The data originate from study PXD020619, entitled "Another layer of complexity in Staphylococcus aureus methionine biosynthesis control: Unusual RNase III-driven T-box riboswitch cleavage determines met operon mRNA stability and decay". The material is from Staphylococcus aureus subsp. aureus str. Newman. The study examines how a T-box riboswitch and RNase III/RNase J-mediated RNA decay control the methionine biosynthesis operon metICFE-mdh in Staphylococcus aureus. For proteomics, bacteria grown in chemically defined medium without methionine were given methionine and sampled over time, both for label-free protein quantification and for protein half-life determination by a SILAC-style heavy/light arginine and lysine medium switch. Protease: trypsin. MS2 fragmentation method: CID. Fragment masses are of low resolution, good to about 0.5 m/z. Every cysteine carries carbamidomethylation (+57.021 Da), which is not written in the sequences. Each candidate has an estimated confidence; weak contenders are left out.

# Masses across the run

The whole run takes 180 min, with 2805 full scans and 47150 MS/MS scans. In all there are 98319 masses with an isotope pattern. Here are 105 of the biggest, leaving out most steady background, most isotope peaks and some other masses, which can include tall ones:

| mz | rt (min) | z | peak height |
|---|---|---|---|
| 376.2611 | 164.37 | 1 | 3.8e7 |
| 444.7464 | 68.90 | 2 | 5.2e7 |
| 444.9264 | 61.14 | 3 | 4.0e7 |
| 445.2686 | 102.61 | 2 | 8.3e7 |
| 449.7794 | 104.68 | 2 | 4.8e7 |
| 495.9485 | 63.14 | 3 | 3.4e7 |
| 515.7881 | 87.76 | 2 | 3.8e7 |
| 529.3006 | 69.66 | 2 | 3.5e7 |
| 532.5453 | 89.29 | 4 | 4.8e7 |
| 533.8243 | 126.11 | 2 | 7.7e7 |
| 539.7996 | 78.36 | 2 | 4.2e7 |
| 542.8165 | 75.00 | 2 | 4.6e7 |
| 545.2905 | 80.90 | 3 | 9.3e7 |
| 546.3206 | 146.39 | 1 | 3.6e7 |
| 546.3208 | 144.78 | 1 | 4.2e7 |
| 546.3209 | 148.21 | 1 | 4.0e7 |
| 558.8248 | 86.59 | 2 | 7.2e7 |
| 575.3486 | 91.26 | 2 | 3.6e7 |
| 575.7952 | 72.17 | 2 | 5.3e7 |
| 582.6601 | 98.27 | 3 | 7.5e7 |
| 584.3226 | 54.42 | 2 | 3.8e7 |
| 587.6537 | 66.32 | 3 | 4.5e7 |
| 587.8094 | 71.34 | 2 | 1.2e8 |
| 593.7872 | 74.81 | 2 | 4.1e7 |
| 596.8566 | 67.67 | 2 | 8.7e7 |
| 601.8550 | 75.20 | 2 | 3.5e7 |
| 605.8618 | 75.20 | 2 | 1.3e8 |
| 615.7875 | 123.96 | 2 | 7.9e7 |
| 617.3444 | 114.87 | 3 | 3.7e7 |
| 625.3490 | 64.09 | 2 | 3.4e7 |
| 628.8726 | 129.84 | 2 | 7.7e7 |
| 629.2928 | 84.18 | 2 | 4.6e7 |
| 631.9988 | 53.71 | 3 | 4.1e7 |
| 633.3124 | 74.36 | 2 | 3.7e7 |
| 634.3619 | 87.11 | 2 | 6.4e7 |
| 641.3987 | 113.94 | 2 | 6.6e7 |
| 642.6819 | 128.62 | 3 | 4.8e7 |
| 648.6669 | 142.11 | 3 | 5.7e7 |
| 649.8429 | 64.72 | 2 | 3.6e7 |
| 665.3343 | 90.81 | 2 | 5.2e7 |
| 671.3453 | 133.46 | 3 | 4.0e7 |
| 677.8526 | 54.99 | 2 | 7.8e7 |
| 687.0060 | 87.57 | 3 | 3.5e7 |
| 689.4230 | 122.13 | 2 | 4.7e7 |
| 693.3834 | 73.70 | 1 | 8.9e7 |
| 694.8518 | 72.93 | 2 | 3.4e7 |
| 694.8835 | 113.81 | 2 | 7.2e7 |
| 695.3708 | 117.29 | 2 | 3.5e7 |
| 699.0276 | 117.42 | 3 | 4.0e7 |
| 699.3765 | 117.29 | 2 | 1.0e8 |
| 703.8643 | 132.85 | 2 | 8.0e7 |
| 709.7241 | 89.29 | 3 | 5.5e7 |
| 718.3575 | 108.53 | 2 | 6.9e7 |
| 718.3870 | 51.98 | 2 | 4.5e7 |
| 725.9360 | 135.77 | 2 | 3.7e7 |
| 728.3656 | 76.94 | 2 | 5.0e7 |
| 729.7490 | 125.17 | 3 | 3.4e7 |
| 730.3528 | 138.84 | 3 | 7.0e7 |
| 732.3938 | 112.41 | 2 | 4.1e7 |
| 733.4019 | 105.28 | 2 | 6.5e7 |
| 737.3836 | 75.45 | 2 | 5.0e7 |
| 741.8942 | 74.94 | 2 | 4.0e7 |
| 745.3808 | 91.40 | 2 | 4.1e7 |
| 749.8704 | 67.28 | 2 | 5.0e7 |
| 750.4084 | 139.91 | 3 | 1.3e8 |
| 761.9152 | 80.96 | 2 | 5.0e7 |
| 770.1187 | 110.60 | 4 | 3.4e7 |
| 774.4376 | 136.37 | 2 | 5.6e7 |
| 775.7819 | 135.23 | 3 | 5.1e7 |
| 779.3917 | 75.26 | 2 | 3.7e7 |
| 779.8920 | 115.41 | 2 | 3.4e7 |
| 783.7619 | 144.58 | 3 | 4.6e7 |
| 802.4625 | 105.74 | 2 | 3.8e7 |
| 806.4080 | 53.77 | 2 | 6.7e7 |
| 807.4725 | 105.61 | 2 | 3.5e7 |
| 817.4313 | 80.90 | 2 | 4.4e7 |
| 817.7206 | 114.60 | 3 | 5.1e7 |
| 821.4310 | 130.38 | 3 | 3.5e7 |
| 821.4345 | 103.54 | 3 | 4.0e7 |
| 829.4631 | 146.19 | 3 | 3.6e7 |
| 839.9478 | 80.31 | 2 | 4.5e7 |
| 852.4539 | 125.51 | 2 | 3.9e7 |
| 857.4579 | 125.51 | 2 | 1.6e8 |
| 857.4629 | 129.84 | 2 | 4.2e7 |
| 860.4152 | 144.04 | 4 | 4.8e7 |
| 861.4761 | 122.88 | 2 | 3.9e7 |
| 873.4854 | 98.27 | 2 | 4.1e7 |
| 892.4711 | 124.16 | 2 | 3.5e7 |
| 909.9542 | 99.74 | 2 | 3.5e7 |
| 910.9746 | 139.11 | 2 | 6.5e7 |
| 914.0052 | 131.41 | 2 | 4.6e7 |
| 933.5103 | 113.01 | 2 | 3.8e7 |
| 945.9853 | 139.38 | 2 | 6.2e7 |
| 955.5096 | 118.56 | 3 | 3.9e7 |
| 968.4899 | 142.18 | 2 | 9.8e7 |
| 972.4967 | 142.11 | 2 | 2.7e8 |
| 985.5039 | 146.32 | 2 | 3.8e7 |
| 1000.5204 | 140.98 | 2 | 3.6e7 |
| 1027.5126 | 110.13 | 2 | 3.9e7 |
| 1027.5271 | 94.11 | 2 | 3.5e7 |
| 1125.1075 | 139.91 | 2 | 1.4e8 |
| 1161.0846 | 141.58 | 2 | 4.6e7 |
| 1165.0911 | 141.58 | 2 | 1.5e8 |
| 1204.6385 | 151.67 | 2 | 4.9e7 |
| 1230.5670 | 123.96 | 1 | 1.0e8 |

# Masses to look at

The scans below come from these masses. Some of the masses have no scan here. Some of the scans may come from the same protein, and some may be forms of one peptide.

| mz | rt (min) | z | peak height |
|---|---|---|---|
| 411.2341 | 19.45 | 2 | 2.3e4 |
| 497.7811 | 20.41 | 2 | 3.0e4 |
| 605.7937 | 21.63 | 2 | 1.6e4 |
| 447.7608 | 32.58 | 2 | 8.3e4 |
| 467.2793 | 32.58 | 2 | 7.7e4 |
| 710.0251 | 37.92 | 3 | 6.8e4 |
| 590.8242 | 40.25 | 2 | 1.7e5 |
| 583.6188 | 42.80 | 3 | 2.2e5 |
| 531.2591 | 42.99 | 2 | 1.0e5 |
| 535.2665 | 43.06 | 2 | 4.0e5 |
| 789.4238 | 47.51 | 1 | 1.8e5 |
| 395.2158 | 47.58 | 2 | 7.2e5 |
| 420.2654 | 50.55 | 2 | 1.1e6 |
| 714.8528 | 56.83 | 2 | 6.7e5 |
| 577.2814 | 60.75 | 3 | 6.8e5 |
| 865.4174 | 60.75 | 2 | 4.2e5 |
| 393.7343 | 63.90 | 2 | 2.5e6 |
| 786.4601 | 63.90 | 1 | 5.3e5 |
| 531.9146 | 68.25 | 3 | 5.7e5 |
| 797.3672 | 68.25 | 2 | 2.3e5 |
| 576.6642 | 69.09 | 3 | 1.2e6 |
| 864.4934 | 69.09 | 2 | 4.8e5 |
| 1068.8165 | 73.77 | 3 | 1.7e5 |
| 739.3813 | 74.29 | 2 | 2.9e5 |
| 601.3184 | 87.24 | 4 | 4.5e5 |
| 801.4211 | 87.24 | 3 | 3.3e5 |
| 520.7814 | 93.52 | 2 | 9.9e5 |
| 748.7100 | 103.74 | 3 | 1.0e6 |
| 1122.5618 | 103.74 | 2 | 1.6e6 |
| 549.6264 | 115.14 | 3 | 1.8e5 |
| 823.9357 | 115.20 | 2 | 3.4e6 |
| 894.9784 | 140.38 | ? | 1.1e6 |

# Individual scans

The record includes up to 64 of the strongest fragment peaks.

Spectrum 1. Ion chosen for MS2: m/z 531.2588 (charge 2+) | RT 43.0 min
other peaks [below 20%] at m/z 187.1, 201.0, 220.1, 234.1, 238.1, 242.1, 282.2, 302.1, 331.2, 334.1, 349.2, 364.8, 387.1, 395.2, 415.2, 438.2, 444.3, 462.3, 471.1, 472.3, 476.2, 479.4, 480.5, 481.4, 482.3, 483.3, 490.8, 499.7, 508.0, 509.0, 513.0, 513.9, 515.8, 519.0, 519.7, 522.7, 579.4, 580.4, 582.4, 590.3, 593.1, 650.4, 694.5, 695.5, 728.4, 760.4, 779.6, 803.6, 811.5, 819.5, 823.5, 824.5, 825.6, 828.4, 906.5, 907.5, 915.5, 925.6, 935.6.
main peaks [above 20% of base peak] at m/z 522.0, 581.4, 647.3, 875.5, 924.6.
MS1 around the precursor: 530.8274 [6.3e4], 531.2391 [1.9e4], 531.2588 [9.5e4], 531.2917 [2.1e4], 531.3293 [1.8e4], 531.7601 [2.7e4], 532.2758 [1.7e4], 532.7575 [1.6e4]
Possible identities:
#1 GEDIGNEISK 99%
From: Uncharacterized protein (NWMN_1730, A0A0H3K972)
Fragment assignments: 187.1 is b2, 234.1 is y2, 302.1 is b3, 387.1 is a4, 415.2 is b4, 438.2 is y8^2, 472.3 is b5, 476.2 is y4, 522.0 is precursor-18^2, 590.3 is y5, 647.3 is y6, 760.4 is y7, 828.4 is b8, 875.5 is y8

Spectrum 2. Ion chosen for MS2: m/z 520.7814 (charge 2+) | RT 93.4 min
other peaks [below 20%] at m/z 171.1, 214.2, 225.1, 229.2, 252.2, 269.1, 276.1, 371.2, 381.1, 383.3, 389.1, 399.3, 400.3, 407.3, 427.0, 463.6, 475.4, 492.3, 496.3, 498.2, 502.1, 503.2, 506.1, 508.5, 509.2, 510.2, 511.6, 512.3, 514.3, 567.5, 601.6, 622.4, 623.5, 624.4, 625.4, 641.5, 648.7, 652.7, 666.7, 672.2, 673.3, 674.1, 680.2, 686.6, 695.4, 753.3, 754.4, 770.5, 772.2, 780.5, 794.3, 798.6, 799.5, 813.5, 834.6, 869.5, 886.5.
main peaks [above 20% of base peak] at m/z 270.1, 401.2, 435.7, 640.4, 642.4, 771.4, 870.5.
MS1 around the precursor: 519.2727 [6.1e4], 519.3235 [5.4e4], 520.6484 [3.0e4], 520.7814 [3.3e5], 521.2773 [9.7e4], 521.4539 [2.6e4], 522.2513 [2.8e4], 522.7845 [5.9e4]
Possible identities:
#1 GLVEQLMDK[Label:13C(6)15N(2)] 99%
From: Pseudouridine synthase (NWMN_1108, A0A0H3K874)
Fragment assignments: 171.1 is b2, 270.1 is y2 or b3, 371.2 is a4, 383.3 is y3-18, 399.3 is b4, 400.3 is b4 M+1, 401.2 is y3, 435.7 is y7^2, 492.3 is y8^2, 496.3 is y4-18, 509.2 is b5-18, 511.6 is precursor-18^2, 514.3 is y4, 622.4 is b6-18, 625.4 is y5-17, 640.4 is b6, 641.5 is b6 M+1, 642.4 is y5, 771.4 is y6, 869.5 is b8-17, 870.5 is y7, 886.5 is b8

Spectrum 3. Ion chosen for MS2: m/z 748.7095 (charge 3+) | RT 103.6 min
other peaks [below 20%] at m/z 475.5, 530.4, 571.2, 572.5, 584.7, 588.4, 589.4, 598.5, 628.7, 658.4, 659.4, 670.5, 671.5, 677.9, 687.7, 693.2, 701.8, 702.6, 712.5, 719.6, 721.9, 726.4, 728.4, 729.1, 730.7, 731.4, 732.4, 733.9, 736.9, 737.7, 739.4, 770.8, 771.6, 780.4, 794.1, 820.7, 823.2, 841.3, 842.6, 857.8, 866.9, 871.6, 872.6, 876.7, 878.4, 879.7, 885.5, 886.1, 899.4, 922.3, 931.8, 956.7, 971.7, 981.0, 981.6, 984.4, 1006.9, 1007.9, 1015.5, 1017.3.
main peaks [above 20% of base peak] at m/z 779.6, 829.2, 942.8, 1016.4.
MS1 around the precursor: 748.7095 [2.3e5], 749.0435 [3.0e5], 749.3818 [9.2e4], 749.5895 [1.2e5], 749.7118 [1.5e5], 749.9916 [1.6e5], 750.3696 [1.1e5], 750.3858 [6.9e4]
Possible identities:
#1 TLTGINSPSGDTEEAIQFVEK[Label:13C(6)15N(2)] 99%
From: Uncharacterized protein (NWMN_1278, A0A0H3K8J2)
Fragment assignments: 530.4 is y4, 658.4 is y5, 659.4 is y5 M+1, 670.5 is b7-17, 730.7 is y13^2, 737.7 is b15^2, 771.6 is y6, 779.6 is y14^2, 842.6 is y7, 871.6 is b9, 931.8 is b18^2

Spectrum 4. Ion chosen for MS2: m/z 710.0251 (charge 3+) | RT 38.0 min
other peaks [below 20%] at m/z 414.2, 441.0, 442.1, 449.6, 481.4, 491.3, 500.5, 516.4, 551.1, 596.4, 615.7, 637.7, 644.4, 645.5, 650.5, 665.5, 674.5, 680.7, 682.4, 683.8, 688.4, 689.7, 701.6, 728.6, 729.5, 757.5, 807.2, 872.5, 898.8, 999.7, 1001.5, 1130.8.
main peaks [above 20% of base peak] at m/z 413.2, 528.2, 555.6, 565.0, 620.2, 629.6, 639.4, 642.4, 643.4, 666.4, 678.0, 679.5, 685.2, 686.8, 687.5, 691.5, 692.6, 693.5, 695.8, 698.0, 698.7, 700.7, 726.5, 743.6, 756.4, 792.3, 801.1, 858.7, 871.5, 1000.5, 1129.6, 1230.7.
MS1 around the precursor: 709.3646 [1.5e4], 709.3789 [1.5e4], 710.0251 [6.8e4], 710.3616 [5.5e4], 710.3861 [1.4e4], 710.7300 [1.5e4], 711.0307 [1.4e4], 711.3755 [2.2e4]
Possible identities:
#1 VNR[Label:13C(6)15N(4)]K[Label:13C(6)15N(2)]PITATEEDLDDNNR[Label:13C(6)15N(4)] 99%
From: Ribosomal RNA small subunit methyltransferase H (rsmH, A6QG79)
Fragment assignments: 413.2 is y3, 500.5 is b9^2, 516.4 is b4, 528.2 is y4, 565.0 is b10^2, 596.4 is b5-17, 615.7 is y10^2, 629.6 is b11^2, 643.4 is y5, 644.4 is y5 M+1, 686.8 is b12^2, 726.5 is b6, 743.6 is b13^2, 756.4 is y6, 757.5 is y6 M+1, 801.1 is b14^2, 807.2 is y14^2, 858.7 is b15^2, 871.5 is y7, 872.5 is y7 M+1, 898.8 is b8, 999.7 is b9, 1000.5 is y8, 1001.5 is y8 M+1, 1129.6 is y9, 1130.8 is y9 M+1, 1230.7 is y10

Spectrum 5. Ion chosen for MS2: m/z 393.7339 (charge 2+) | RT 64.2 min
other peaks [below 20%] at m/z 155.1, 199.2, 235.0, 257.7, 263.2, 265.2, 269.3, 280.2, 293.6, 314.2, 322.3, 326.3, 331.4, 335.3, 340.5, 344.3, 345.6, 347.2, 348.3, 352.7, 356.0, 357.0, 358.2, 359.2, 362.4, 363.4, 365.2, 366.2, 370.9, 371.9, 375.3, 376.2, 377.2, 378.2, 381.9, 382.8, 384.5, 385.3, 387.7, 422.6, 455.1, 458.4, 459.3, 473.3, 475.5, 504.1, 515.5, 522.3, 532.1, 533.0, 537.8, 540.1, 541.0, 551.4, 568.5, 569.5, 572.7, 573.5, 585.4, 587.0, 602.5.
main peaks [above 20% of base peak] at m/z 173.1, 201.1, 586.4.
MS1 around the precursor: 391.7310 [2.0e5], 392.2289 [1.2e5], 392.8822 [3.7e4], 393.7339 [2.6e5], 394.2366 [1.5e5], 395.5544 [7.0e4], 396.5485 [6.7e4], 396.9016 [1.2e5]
Possible identities:
#1 SLLGNFK[Label:13C(6)15N(2)] 90%
From: Uncharacterized protein (NWMN_1730, A0A0H3K972)
Fragment assignments: 173.1 is a2, 201.1 is b2, 314.2 is b3, 384.5 is precursor-18^2, 473.3 is y4, 586.4 is y5

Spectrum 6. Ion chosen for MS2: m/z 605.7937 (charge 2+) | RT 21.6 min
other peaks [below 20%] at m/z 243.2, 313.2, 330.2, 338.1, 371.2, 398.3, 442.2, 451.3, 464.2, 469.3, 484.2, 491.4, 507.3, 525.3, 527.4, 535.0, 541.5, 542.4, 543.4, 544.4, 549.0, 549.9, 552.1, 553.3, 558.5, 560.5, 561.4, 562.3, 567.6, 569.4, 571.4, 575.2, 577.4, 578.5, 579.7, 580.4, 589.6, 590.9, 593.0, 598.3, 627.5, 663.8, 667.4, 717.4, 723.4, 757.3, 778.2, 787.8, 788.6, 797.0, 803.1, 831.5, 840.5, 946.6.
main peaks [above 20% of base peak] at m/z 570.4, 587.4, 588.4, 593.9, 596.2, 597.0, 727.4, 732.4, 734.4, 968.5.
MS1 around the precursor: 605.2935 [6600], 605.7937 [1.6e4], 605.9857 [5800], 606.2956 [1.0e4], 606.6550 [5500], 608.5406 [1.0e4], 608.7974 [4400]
Possible identities:
#1 NQQLEAENEK[Label:13C(6)15N(2)] 99%
From: Cell shape-determining protein MreC (mreC, A0A0H3KD55)
Fragment assignments: 243.2 is b2, 371.2 is b3, 398.3 is y3, 484.2 is b4, 527.4 is y4, 549.0 is y9^2, 580.4 is y5-18, 597.0 is precursor-18^2, 598.3 is y5, 667.4 is b6-17, 727.4 is y6, 840.5 is y7, 968.5 is y8

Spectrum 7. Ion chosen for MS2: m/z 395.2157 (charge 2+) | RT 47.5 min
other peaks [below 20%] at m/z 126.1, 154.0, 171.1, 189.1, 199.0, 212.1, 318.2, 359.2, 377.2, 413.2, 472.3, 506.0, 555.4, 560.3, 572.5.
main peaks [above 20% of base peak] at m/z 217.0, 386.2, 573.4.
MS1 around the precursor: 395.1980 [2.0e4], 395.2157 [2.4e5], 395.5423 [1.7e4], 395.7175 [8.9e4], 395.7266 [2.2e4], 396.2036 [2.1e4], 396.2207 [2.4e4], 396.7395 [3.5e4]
Possible identities:
#1 SETIFGK[Label:13C(6)15N(2)] 99%
From: Hit-family protein involved in cell-cycle regulation (NWMN_1729, A0A0H3K8Y9)
Fragment assignments: 189.1 is a2, 199.0 is b2-18, 212.1 is y2, 217.0 is b2, 318.2 is b3, 359.2 is y3, 386.2 is precursor-18^2, 413.2 is b4-18, 472.3 is y4, 555.4 is y5-18, 560.3 is b5-18, 573.4 is y5

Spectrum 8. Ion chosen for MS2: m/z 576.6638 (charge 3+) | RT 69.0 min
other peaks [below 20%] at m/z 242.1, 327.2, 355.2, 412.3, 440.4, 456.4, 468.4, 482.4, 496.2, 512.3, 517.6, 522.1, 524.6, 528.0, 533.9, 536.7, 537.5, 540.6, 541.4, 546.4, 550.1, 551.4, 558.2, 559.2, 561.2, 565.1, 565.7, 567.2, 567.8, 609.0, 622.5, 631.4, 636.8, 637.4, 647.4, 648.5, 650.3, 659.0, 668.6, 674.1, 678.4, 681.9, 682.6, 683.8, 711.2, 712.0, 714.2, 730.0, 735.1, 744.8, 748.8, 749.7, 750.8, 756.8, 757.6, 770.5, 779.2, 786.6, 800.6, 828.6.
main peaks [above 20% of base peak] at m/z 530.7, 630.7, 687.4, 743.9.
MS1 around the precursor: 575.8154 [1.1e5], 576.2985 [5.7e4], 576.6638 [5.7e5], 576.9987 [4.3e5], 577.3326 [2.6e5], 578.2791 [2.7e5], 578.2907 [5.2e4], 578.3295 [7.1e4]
Possible identities:
#1 GALLITVPGK[Label:13C(6)15N(2)]NDEVQR[Label:13C(6)15N(4)] 99%
From: Uncharacterized protein (NWMN_1278, A0A0H3K8J2)
Fragment assignments: 242.1 is b3, 355.2 is b4, 412.3 is y3, 468.4 is b5, 530.7 is y9^2, 541.4 is y4, 630.7 is y11^2, 668.6 is b7, 687.4 is y12^2, 743.9 is y13^2, 770.5 is y6, 800.6 is y14^2

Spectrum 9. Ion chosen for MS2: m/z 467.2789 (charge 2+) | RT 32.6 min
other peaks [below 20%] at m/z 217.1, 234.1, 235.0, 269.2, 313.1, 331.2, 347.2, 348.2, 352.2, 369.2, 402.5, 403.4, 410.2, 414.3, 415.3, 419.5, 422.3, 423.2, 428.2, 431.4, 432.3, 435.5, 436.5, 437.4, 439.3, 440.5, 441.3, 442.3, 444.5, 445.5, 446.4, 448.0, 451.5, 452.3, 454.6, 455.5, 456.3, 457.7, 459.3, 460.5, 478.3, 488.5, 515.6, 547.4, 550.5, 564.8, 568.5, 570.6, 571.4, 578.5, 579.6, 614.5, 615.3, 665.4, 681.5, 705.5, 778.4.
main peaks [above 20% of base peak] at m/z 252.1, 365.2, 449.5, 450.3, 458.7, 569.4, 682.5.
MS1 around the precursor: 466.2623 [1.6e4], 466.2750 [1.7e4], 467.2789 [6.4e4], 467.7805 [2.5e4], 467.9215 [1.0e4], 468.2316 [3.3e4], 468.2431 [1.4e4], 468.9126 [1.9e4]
Possible identities:
#1 NHIISIAR[Label:13C(6)15N(4)] 99%
From: Uncharacterized protein (NWMN_0526, A0A0H3K768)
Fragment assignments: 234.1 is b2-18, 235.0 is b2-17, 252.1 is b2, 347.2 is b3-18, 348.2 is b3-17, 365.2 is b3, 369.2 is y3, 410.2 is y7^2, 439.3 is y4-17, 456.3 is y4, 458.7 is precursor-18^2, 478.3 is b4, 547.4 is b5-18, 569.4 is y5, 682.5 is y6

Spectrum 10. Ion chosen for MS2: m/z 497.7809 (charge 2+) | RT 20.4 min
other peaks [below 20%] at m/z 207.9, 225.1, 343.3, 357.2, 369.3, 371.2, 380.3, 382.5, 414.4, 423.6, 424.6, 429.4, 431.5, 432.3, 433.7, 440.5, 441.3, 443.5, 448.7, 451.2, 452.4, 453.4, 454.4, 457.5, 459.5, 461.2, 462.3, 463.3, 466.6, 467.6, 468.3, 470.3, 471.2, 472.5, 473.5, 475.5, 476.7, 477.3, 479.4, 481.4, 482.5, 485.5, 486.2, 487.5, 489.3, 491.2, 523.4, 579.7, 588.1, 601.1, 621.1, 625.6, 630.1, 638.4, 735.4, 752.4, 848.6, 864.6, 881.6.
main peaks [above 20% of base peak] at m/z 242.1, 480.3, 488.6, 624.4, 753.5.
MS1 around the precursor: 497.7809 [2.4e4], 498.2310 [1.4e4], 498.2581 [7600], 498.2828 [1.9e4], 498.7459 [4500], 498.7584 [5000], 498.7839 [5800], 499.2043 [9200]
Possible identities:
#1 IQTER[Label:13C(6)15N(4)]ATR[Label:13C(6)15N(4)] 95%
From: MobA (mobA, A0A5P9WD25)
Fragment assignments: 242.1 is b2, 343.3 is b3, 357.2 is y3, 432.3 is y7-18^2, 441.3 is y7^2, 488.6 is precursor-18^2, 523.4 is y4, 638.4 is b5, 735.4 is y6-18, 753.5 is y6, 864.6 is y7-17, 881.6 is y7

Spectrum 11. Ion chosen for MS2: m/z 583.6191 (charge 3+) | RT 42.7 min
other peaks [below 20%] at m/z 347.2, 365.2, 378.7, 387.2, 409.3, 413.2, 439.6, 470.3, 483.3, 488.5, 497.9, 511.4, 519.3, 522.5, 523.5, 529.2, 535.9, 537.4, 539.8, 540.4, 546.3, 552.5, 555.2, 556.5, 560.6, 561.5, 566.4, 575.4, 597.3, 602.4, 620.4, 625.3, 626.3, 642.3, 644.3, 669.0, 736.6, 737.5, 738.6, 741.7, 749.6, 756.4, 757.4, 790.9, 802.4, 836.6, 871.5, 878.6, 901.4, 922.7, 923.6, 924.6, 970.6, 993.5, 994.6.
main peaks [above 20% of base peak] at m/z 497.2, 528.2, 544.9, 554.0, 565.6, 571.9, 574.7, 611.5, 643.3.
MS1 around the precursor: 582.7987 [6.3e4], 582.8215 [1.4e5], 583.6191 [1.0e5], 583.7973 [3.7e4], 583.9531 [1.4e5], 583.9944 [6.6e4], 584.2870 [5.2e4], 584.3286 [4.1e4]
Compared with scan 4, the neutral mass is about 379.22 Da lighter. Recurring here: scan 4's y3, y4, y5, y6 and y7. Shifted by that mass, divided by the ion's charge: that scan's b6 to 347.2 (b3 here), b8 to 519.3 (b5 here), b9 to 620.4 (b6 here), b12^2 to 497.2 (b9^2 here), b13^2 to 554.0 (b10^2 here).
Possible identities:
#1 K[Label:13C(6)15N(2)]PITATEEDLDDNNR[Label:13C(6)15N(4)] 99%
From: Ribosomal RNA small subunit methyltransferase H (rsmH, A6QG79)
Fragment assignments: 347.2 is b3, 413.2 is y3, 497.2 is b9^2, 519.3 is b5, 528.2 is y4, 529.2 is y4 M+1, 544.9 is b10-18^2, 554.0 is b10^2, 565.6 is y9^2, 602.4 is b6-18 or b11-18^2, 611.5 is b11^2, 620.4 is b6, 625.3 is y5-18, 626.3 is y5-17, 642.3 is y11-18^2, 643.3 is y5, 644.3 is y5 M+1, 669.0 is b12^2, 749.6 is b7 or y13-18^2, 756.4 is y6, 757.4 is y6 M+1, 871.5 is y7, 878.6 is b8, 993.5 is b9, 994.6 is b9 M+1

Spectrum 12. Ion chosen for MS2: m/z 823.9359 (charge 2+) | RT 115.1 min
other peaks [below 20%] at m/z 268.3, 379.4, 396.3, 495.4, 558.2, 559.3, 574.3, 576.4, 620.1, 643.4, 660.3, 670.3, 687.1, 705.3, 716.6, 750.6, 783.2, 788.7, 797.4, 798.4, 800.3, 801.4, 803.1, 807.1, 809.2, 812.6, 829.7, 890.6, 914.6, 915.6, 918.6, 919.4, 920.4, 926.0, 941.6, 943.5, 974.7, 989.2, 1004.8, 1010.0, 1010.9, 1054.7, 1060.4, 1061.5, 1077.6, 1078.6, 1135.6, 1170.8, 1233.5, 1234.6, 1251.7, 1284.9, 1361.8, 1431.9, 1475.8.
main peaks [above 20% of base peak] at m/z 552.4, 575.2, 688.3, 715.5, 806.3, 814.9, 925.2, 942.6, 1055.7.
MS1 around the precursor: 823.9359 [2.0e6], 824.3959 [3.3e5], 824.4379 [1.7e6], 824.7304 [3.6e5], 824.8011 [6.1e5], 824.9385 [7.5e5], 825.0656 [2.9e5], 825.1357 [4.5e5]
Possible identities:
#1 QSFNDILNYGVQIK[Label:13C(6)15N(2)] 99%
From: Uncharacterized protein (NWMN_1730, A0A0H3K972)
Fragment assignments: 268.3 is y2, 396.3 is y3, 495.4 is y4, 552.4 is y5, 574.3 is b5-18, 575.2 is b5-17, 576.4 is b5-17 M+1, 688.3 is b6-17, 705.3 is b6, 715.5 is y6, 801.4 is b7-17, 812.6 is y7-17, 814.9 is precursor-18^2, 829.7 is y7, 914.6 is b8-18, 942.6 is y8, 943.5 is y8 M+1, 1055.7 is y9, 1077.6 is b9-18, 1078.6 is b9-17, 1135.6 is b10-17, 1170.8 is y10, 1234.6 is b11-17, 1251.7 is b11, 1284.9 is y11, 1361.8 is b12-18, 1431.9 is y12, 1475.8 is b13-17

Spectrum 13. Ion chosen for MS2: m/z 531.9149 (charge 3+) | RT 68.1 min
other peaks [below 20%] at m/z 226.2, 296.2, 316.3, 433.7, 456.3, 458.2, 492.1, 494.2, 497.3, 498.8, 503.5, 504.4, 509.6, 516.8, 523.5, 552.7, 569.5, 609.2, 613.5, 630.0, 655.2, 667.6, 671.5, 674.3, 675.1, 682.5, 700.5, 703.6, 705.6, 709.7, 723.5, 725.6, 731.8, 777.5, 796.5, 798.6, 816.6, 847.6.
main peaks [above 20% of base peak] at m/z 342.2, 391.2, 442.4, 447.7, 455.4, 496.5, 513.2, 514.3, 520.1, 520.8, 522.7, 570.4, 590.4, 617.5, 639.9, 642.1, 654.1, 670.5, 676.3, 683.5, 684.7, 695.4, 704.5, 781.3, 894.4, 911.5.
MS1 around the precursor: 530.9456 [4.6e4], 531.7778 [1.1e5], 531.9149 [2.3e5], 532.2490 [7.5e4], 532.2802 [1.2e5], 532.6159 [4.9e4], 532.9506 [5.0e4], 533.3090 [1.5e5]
Possible identities:
#1 WETHEDILDNDAK[Label:13C(6)15N(2)] 99%
From: Hit-family protein involved in cell-cycle regulation (NWMN_1729, A0A0H3K8Y9)
Fragment assignments: 226.2 is y2, 316.3 is b2, 342.2 is y6^2 or b5^2, 455.4 is y4, 513.2 is b8^2, 520.8 is y9^2, 570.4 is y5, 639.9 is y11^2, 683.5 is y6, 704.5 is y12^2, 796.5 is y7, 911.5 is b7 or y8

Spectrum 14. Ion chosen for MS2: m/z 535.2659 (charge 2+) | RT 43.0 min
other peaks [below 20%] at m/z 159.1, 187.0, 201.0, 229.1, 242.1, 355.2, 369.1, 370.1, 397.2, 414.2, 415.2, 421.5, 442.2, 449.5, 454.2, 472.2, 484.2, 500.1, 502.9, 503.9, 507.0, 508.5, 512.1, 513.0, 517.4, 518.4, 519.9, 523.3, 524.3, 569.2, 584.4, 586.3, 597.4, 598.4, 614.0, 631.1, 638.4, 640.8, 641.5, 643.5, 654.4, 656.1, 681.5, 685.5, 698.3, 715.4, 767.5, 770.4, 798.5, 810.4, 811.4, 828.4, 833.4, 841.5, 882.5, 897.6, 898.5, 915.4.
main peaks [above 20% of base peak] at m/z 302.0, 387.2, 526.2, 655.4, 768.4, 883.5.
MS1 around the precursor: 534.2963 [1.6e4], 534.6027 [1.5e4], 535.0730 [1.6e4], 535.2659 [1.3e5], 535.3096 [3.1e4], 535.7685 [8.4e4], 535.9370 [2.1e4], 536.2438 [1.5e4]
Against scan 1, the neutral mass is about 8.01 Da heavier. Recurring here: that scan's b2, b3, b4, b5 and b8. Shifted by that mass: that scan's y2 to 242.1, y4 to 484.2, y5 to 598.4, y6 to 655.4, y7 to 768.4.
Possible identities:
#1 GEDIGNEISK[Label:13C(6)15N(2)] 99%
From: Uncharacterized protein (NWMN_1730, A0A0H3K972)
Fragment assignments: 187.0 is b2, 242.1 is y2, 302.0 is b3, 355.2 is y3, 387.2 is a4, 415.2 is b4, 442.2 is y8^2, 454.2 is b5-18, 472.2 is b5, 484.2 is y4, 507.0 is y9^2, 526.2 is precursor-18^2, 598.4 is y5, 655.4 is y6, 698.3 is b7-17, 715.4 is b7, 768.4 is y7, 810.4 is b8-18, 811.4 is b8-17, 828.4 is b8, 883.5 is y8, 915.4 is b9

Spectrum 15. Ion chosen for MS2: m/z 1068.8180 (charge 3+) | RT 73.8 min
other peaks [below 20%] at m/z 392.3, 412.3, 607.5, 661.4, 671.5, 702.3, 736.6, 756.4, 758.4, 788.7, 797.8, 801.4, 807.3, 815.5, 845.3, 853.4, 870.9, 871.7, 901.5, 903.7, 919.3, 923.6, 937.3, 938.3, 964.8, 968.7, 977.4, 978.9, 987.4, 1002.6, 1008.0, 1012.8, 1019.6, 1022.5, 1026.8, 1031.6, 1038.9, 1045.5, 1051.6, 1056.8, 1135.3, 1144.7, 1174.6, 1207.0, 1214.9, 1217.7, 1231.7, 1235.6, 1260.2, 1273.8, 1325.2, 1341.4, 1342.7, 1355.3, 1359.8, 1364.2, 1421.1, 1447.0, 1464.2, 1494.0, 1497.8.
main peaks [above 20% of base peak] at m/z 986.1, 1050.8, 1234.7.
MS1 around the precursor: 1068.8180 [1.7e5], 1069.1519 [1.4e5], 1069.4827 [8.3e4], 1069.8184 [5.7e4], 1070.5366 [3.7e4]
Possible identities:
#1 YNSNFEK[Label:13C(6)15N(2)]EDVPNASNQQSASDLSDEELR[Label:13C(6)15N(4)] 99%
From: DUF2977 domain-containing protein (NWMN_1033, A0A0H3K7J4)
Fragment assignments: 671.5 is y5, 758.4 is y6, 801.4 is y14^2, 923.6 is b16^2, 977.4 is y18-18^2 or y18-17^2, 986.1 is y18^2, 1002.6 is b8-18, 1144.7 is y10, 1231.7 is y11, 1234.7 is b10, 1235.6 is b10 M+1, 1325.2 is b24^2, 1342.7 is y12-17, 1359.8 is y12, 1464.2 is y26^2

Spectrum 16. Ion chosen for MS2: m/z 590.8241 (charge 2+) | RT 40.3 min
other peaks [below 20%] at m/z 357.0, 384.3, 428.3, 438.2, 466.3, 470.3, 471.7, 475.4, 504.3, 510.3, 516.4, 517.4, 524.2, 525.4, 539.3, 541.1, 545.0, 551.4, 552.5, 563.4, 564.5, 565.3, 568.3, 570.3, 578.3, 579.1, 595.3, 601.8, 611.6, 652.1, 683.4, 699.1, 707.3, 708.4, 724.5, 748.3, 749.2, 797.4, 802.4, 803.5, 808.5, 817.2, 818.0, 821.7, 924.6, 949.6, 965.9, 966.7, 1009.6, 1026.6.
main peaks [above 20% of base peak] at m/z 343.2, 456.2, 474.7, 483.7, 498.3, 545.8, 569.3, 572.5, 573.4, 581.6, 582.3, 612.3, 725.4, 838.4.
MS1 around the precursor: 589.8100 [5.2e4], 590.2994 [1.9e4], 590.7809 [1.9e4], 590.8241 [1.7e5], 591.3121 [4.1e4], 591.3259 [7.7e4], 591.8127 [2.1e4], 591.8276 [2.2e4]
Possible identities:
#1 VDQLLNNTQK[Label:13C(6)15N(2)] 99%
From: Uncharacterized protein (NWMN_0526, A0A0H3K768)
Fragment assignments: 343.2 is b3, 384.3 is y3, 428.3 is a4, 438.2 is b4-18, 456.2 is b4, 483.7 is y8^2, 498.3 is y4, 569.3 is b5, 570.3 is b5 M+1, 581.6 is precursor-18^2, 595.3 is y5-17, 612.3 is y5, 683.4 is b6, 708.4 is y6-17, 725.4 is y6, 797.4 is b7, 838.4 is y7, 949.6 is y8-17, 966.7 is y8, 1026.6 is b9

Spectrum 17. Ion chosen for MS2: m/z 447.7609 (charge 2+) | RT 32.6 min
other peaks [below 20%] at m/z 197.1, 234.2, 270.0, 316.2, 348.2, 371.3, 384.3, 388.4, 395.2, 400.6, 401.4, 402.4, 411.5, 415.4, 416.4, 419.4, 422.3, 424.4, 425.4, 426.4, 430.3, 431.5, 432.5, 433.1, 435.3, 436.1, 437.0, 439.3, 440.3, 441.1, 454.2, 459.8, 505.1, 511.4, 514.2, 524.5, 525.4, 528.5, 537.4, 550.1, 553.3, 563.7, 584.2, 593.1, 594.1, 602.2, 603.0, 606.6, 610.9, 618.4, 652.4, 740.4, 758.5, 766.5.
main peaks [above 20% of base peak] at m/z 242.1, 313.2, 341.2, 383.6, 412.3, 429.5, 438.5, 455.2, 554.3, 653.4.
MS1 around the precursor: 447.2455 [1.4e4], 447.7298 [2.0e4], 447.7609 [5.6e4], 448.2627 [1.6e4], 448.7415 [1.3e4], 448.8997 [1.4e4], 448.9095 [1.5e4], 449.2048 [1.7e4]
Possible identities:
#1 AGLVVANDK[Label:13C(6)15N(2)] 99%
From: Pseudouridine synthase (NWMN_1108, A0A0H3K874)
Fragment assignments: 242.1 is b3, 341.2 is b4, 383.6 is y7^2, 384.3 is y3, 412.3 is y8^2 or a5, 422.3 is b5-18, 438.5 is precursor-18^2, 455.2 is y4, 511.4 is b6, 554.3 is y5, 653.4 is y6, 740.4 is b8, 766.5 is y7

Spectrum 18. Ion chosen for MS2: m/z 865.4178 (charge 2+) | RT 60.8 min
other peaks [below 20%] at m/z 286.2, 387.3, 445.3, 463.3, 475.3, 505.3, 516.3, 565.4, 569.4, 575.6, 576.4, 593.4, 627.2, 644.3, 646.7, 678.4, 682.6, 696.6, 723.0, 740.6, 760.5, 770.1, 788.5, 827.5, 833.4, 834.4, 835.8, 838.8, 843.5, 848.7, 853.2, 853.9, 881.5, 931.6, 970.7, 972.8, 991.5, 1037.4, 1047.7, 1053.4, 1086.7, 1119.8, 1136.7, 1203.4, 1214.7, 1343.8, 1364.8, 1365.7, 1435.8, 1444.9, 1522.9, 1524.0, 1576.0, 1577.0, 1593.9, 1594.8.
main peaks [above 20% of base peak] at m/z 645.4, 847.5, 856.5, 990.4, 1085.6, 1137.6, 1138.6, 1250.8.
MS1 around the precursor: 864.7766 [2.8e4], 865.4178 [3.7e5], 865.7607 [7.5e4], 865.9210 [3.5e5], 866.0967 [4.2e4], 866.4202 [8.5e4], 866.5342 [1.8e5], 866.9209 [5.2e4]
Possible identities:
#1 K[Label:13C(6)15N(2)]ASANIFETDEETMK[Label:13C(6)15N(2)] 99%
From: Hit-family protein involved in cell-cycle regulation (NWMN_1729, A0A0H3K8Y9)
Fragment assignments: 286.2 is y2, 387.3 is y3, 463.3 is b5-17, 516.3 is y4, 569.4 is y9^2, 575.6 is b6-18, 576.4 is b6-17, 593.4 is b6, 645.4 is y5, 723.0 is b13^2, 740.6 is b7, 760.5 is y6, 843.5 is y7-18, 856.5 is precursor-18^2, 970.7 is b9, 990.4 is y8, 991.5 is y8 M+1, 1085.6 is b10, 1086.7 is b10 M+1, 1119.8 is y9-18, 1137.6 is y9, 1138.6 is y9 M+1, 1214.7 is b11, 1250.8 is y10, 1343.8 is b12, 1364.8 is y11, 1365.7 is y11 M+1, 1435.8 is y12, 1444.9 is b13, 1522.9 is y13, 1524.0 is y13 M+1, 1576.0 is b14, 1577.0 is b14 M+1, 1593.9 is y14, 1594.8 is y14 M+1

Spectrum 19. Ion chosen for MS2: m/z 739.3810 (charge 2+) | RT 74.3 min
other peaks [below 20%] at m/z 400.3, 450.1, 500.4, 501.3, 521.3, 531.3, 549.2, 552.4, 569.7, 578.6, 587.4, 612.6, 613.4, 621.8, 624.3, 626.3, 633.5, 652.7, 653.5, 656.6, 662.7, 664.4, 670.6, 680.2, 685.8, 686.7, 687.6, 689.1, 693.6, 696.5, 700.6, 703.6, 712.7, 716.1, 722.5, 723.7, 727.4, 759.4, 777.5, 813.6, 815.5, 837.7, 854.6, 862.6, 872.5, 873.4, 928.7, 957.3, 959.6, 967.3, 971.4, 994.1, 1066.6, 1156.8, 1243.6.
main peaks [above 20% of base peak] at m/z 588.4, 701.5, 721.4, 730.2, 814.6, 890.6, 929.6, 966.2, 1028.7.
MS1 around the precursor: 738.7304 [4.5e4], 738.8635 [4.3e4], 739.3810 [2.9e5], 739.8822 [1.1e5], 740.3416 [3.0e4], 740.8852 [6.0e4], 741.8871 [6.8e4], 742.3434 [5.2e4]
Possible identities:
#1 FSSQVDLISTNTR[Label:13C(6)15N(4)] 99%
From: Cell shape-determining protein MreC (mreC, A0A0H3KD55)
Fragment assignments: 400.3 is y3, 450.1 is b4, 501.3 is y4, 521.3 is a5, 531.3 is b5-18, 549.2 is b5, 588.4 is y5, 613.4 is y11-18^2, 664.4 is b6, 701.5 is y6, 730.2 is precursor-18^2, 759.4 is b7-18, 777.5 is b7, 814.6 is y7, 815.5 is y7 M+1, 872.5 is b8-18, 873.4 is b8-18 M+1, 890.6 is b8, 929.6 is y8, 959.6 is b9-18, 1028.7 is y9, 1156.8 is y10

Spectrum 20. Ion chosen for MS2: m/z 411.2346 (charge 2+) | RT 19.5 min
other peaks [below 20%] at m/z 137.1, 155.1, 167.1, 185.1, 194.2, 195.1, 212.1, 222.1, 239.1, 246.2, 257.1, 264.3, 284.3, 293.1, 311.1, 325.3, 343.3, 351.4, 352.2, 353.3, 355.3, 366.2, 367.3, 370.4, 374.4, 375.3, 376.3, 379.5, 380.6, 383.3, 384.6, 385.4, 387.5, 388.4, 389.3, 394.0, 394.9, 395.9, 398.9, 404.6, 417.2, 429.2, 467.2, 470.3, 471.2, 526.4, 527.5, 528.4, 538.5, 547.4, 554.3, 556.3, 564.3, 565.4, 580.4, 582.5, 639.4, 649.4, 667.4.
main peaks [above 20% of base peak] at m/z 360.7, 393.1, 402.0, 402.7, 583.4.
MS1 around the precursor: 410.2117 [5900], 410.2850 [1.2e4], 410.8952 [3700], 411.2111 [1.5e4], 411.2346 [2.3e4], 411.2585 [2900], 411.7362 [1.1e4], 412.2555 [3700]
Possible identities:
#1 THIDSIK[Label:13C(6)15N(2)] 99%
From: Uncharacterized protein (NWMN_1278, A0A0H3K8J2)
Fragment assignments: 155.1 is y1, 239.1 is b2, 352.2 is b3, 353.3 is b3 M+1, 355.3 is y3, 360.7 is y6^2, 402.0 is precursor-18^2, 467.2 is b4, 470.3 is y4, 554.3 is b5, 583.4 is y5, 649.4 is b6-18, 667.4 is b6

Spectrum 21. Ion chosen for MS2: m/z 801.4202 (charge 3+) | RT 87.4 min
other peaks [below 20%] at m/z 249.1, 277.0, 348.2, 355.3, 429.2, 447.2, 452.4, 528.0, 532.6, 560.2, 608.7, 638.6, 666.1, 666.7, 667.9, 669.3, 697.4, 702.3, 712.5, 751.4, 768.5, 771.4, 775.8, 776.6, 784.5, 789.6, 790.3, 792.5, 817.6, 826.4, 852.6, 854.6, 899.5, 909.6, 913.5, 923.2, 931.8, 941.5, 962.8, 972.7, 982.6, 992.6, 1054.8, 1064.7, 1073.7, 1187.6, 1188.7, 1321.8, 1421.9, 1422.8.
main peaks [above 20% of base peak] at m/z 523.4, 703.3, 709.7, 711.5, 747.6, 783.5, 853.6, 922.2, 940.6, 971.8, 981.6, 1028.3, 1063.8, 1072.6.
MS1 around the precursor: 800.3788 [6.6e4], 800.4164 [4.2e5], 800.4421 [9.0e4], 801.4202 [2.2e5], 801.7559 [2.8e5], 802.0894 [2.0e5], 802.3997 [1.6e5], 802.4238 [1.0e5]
Possible identities:
#1 YIALVHGNIPHDYGTIDAPIGR[Label:13C(6)15N(4)] 99%
From: Pseudouridine synthase (NWMN_1108, A0A0H3K874)
Fragment assignments: 348.2 is b3, 355.3 is y3, 452.4 is y4, 523.4 is y5, 666.1 is b12^2, 697.4 is b6, 709.7 is y20^3, 711.5 is y13^2, 747.6 is b13^2, 751.4 is y7, 775.8 is b14^2, 817.6 is b15-18^2, 826.4 is b15^2, 852.6 is y8, 853.6 is y16^2, 909.6 is y9, 922.2 is y17^2, 940.6 is b17^2, 971.8 is y18^2, 981.6 is b9, 982.6 is b9 M+1, 1028.3 is y19^2, 1063.8 is y20^2, 1072.6 is y10, 1073.7 is y10 M+1, 1187.6 is y11, 1188.7 is y11 M+1, 1421.9 is y13, 1422.8 is y13 M+1

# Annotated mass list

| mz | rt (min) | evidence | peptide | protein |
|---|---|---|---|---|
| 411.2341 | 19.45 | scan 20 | THIDSIK[Label:13C(6)15N(2)] | Uncharacterized protein (A0A0H3K8J2) |
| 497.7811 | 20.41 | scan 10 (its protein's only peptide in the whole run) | IQTER[Label:13C(6)15N(4)]ATR[Label:13C(6)15N(4)] | mobA (rests on one peptide) |
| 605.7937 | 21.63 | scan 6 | NQQLEAENEK[Label:13C(6)15N(2)] | mreC |
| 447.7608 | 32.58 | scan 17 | AGLVVANDK[Label:13C(6)15N(2)] | Pseudouridine synthase (A0A0H3K874) |
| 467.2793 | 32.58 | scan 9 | NHIISIAR[Label:13C(6)15N(4)] | Uncharacterized protein (A0A0H3K768) |
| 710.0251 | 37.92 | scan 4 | VNR[Label:13C(6)15N(4)]K[Label:13C(6)15N(2)]PITATEEDLDDNNR[Label:13C(6)15N(4)] | rsmH |
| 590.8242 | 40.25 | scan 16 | VDQLLNNTQK[Label:13C(6)15N(2)] | Uncharacterized protein (A0A0H3K768) |
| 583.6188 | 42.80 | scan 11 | K[Label:13C(6)15N(2)]PITATEEDLDDNNR[Label:13C(6)15N(4)] | rsmH |
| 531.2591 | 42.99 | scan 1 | GEDIGNEISK | Uncharacterized protein (A0A0H3K972) |
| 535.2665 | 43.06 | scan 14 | GEDIGNEISK[Label:13C(6)15N(2)] | Uncharacterized protein (A0A0H3K972) |
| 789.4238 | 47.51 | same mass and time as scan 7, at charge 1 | SETIFGK[Label:13C(6)15N(2)] | Hit-family protein involved in cell-cycle regulation (A0A0H3K8Y9) |
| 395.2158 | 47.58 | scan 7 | SETIFGK[Label:13C(6)15N(2)] | Hit-family protein involved in cell-cycle regulation (A0A0H3K8Y9) |
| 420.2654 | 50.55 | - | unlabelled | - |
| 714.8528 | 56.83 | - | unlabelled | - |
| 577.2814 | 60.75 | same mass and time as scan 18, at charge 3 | K[Label:13C(6)15N(2)]ASANIFETDEETMK[Label:13C(6)15N(2)] | Hit-family protein involved in cell-cycle regulation (A0A0H3K8Y9) |
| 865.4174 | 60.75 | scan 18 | K[Label:13C(6)15N(2)]ASANIFETDEETMK[Label:13C(6)15N(2)] | Hit-family protein involved in cell-cycle regulation (A0A0H3K8Y9) |
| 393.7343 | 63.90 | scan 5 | SLLGNFK[Label:13C(6)15N(2)] | Uncharacterized protein (A0A0H3K972) |
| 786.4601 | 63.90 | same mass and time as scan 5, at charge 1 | SLLGNFK[Label:13C(6)15N(2)] | Uncharacterized protein (A0A0H3K972) |
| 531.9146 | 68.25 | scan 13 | WETHEDILDNDAK[Label:13C(6)15N(2)] | Hit-family protein involved in cell-cycle regulation (A0A0H3K8Y9) |
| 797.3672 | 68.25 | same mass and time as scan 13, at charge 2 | WETHEDILDNDAK[Label:13C(6)15N(2)] | Hit-family protein involved in cell-cycle regulation (A0A0H3K8Y9) |
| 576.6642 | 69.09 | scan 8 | GALLITVPGK[Label:13C(6)15N(2)]NDEVQR[Label:13C(6)15N(4)] | Uncharacterized protein (A0A0H3K8J2) |
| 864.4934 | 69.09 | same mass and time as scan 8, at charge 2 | GALLITVPGK[Label:13C(6)15N(2)]NDEVQR[Label:13C(6)15N(4)] | Uncharacterized protein (A0A0H3K8J2) |
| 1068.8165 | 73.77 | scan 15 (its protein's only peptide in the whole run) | YNSNFEK[Label:13C(6)15N(2)]EDVPNASNQQSASDLSDEELR[Label:13C(6)15N(4)] | DUF2977 domain-containing protein (A0A0H3K7J4) (rests on one peptide) |
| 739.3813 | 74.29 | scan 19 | FSSQVDLISTNTR[Label:13C(6)15N(4)] | mreC |
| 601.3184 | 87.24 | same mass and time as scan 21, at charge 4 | YIALVHGNIPHDYGTIDAPIGR[Label:13C(6)15N(4)] | Pseudouridine synthase (A0A0H3K874) |
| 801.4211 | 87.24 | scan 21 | YIALVHGNIPHDYGTIDAPIGR[Label:13C(6)15N(4)] | Pseudouridine synthase (A0A0H3K874) |
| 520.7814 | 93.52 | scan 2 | GLVEQLMDK[Label:13C(6)15N(2)] | Pseudouridine synthase (A0A0H3K874) |
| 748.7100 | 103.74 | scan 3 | TLTGINSPSGDTEEAIQFVEK[Label:13C(6)15N(2)] | Uncharacterized protein (A0A0H3K8J2) |
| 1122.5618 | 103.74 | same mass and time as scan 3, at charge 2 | TLTGINSPSGDTEEAIQFVEK[Label:13C(6)15N(2)] | Uncharacterized protein (A0A0H3K8J2) |
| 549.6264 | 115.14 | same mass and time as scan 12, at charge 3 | QSFNDILNYGVQIK[Label:13C(6)15N(2)] | Uncharacterized protein (A0A0H3K972) |
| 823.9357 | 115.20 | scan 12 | QSFNDILNYGVQIK[Label:13C(6)15N(2)] | Uncharacterized protein (A0A0H3K972) |
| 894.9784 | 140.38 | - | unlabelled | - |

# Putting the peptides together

- Scans 1, 5, 12 and 14: 3 peptides of Uncharacterized protein (NWMN_1730, A0A0H3K972). These scans cover residues 56-69, 85-91 and 112-121 of its 121 residues.
- Scans 2, 17 and 21: 3 peptides of Pseudouridine synthase (NWMN_1108, A0A0H3K874). These scans cover residues 40-48, 157-165 and 171-192 of its 305 residues.
- Scans 3, 8 and 20: 3 peptides of Uncharacterized protein (NWMN_1278, A0A0H3K8J2). These scans cover residues 10-30, 45-60 and 322-328 of its 343 residues.
- Scans 4 and 11: 2 peptides of Ribosomal RNA small subunit methyltransferase H (rsmH, A6QG79). These scans cover residues 281-298 of its 311 residues.
- Scans 6 and 19: 2 peptides of Cell shape-determining protein MreC (mreC, A0A0H3KD55). These scans cover residues 85-94 and 158-170 of its 280 residues.
- Scans 7, 13 and 18: 3 peptides of Hit-family protein involved in cell-cycle regulation (NWMN_1729, A0A0H3K8Y9). These scans cover residues 2-8, 45-59 and 117-129 of its 140 residues.
- Scans 9 and 16: 2 peptides of Uncharacterized protein (NWMN_0526, A0A0H3K768). These scans cover residues 318-325 and 452-461 of its 490 residues.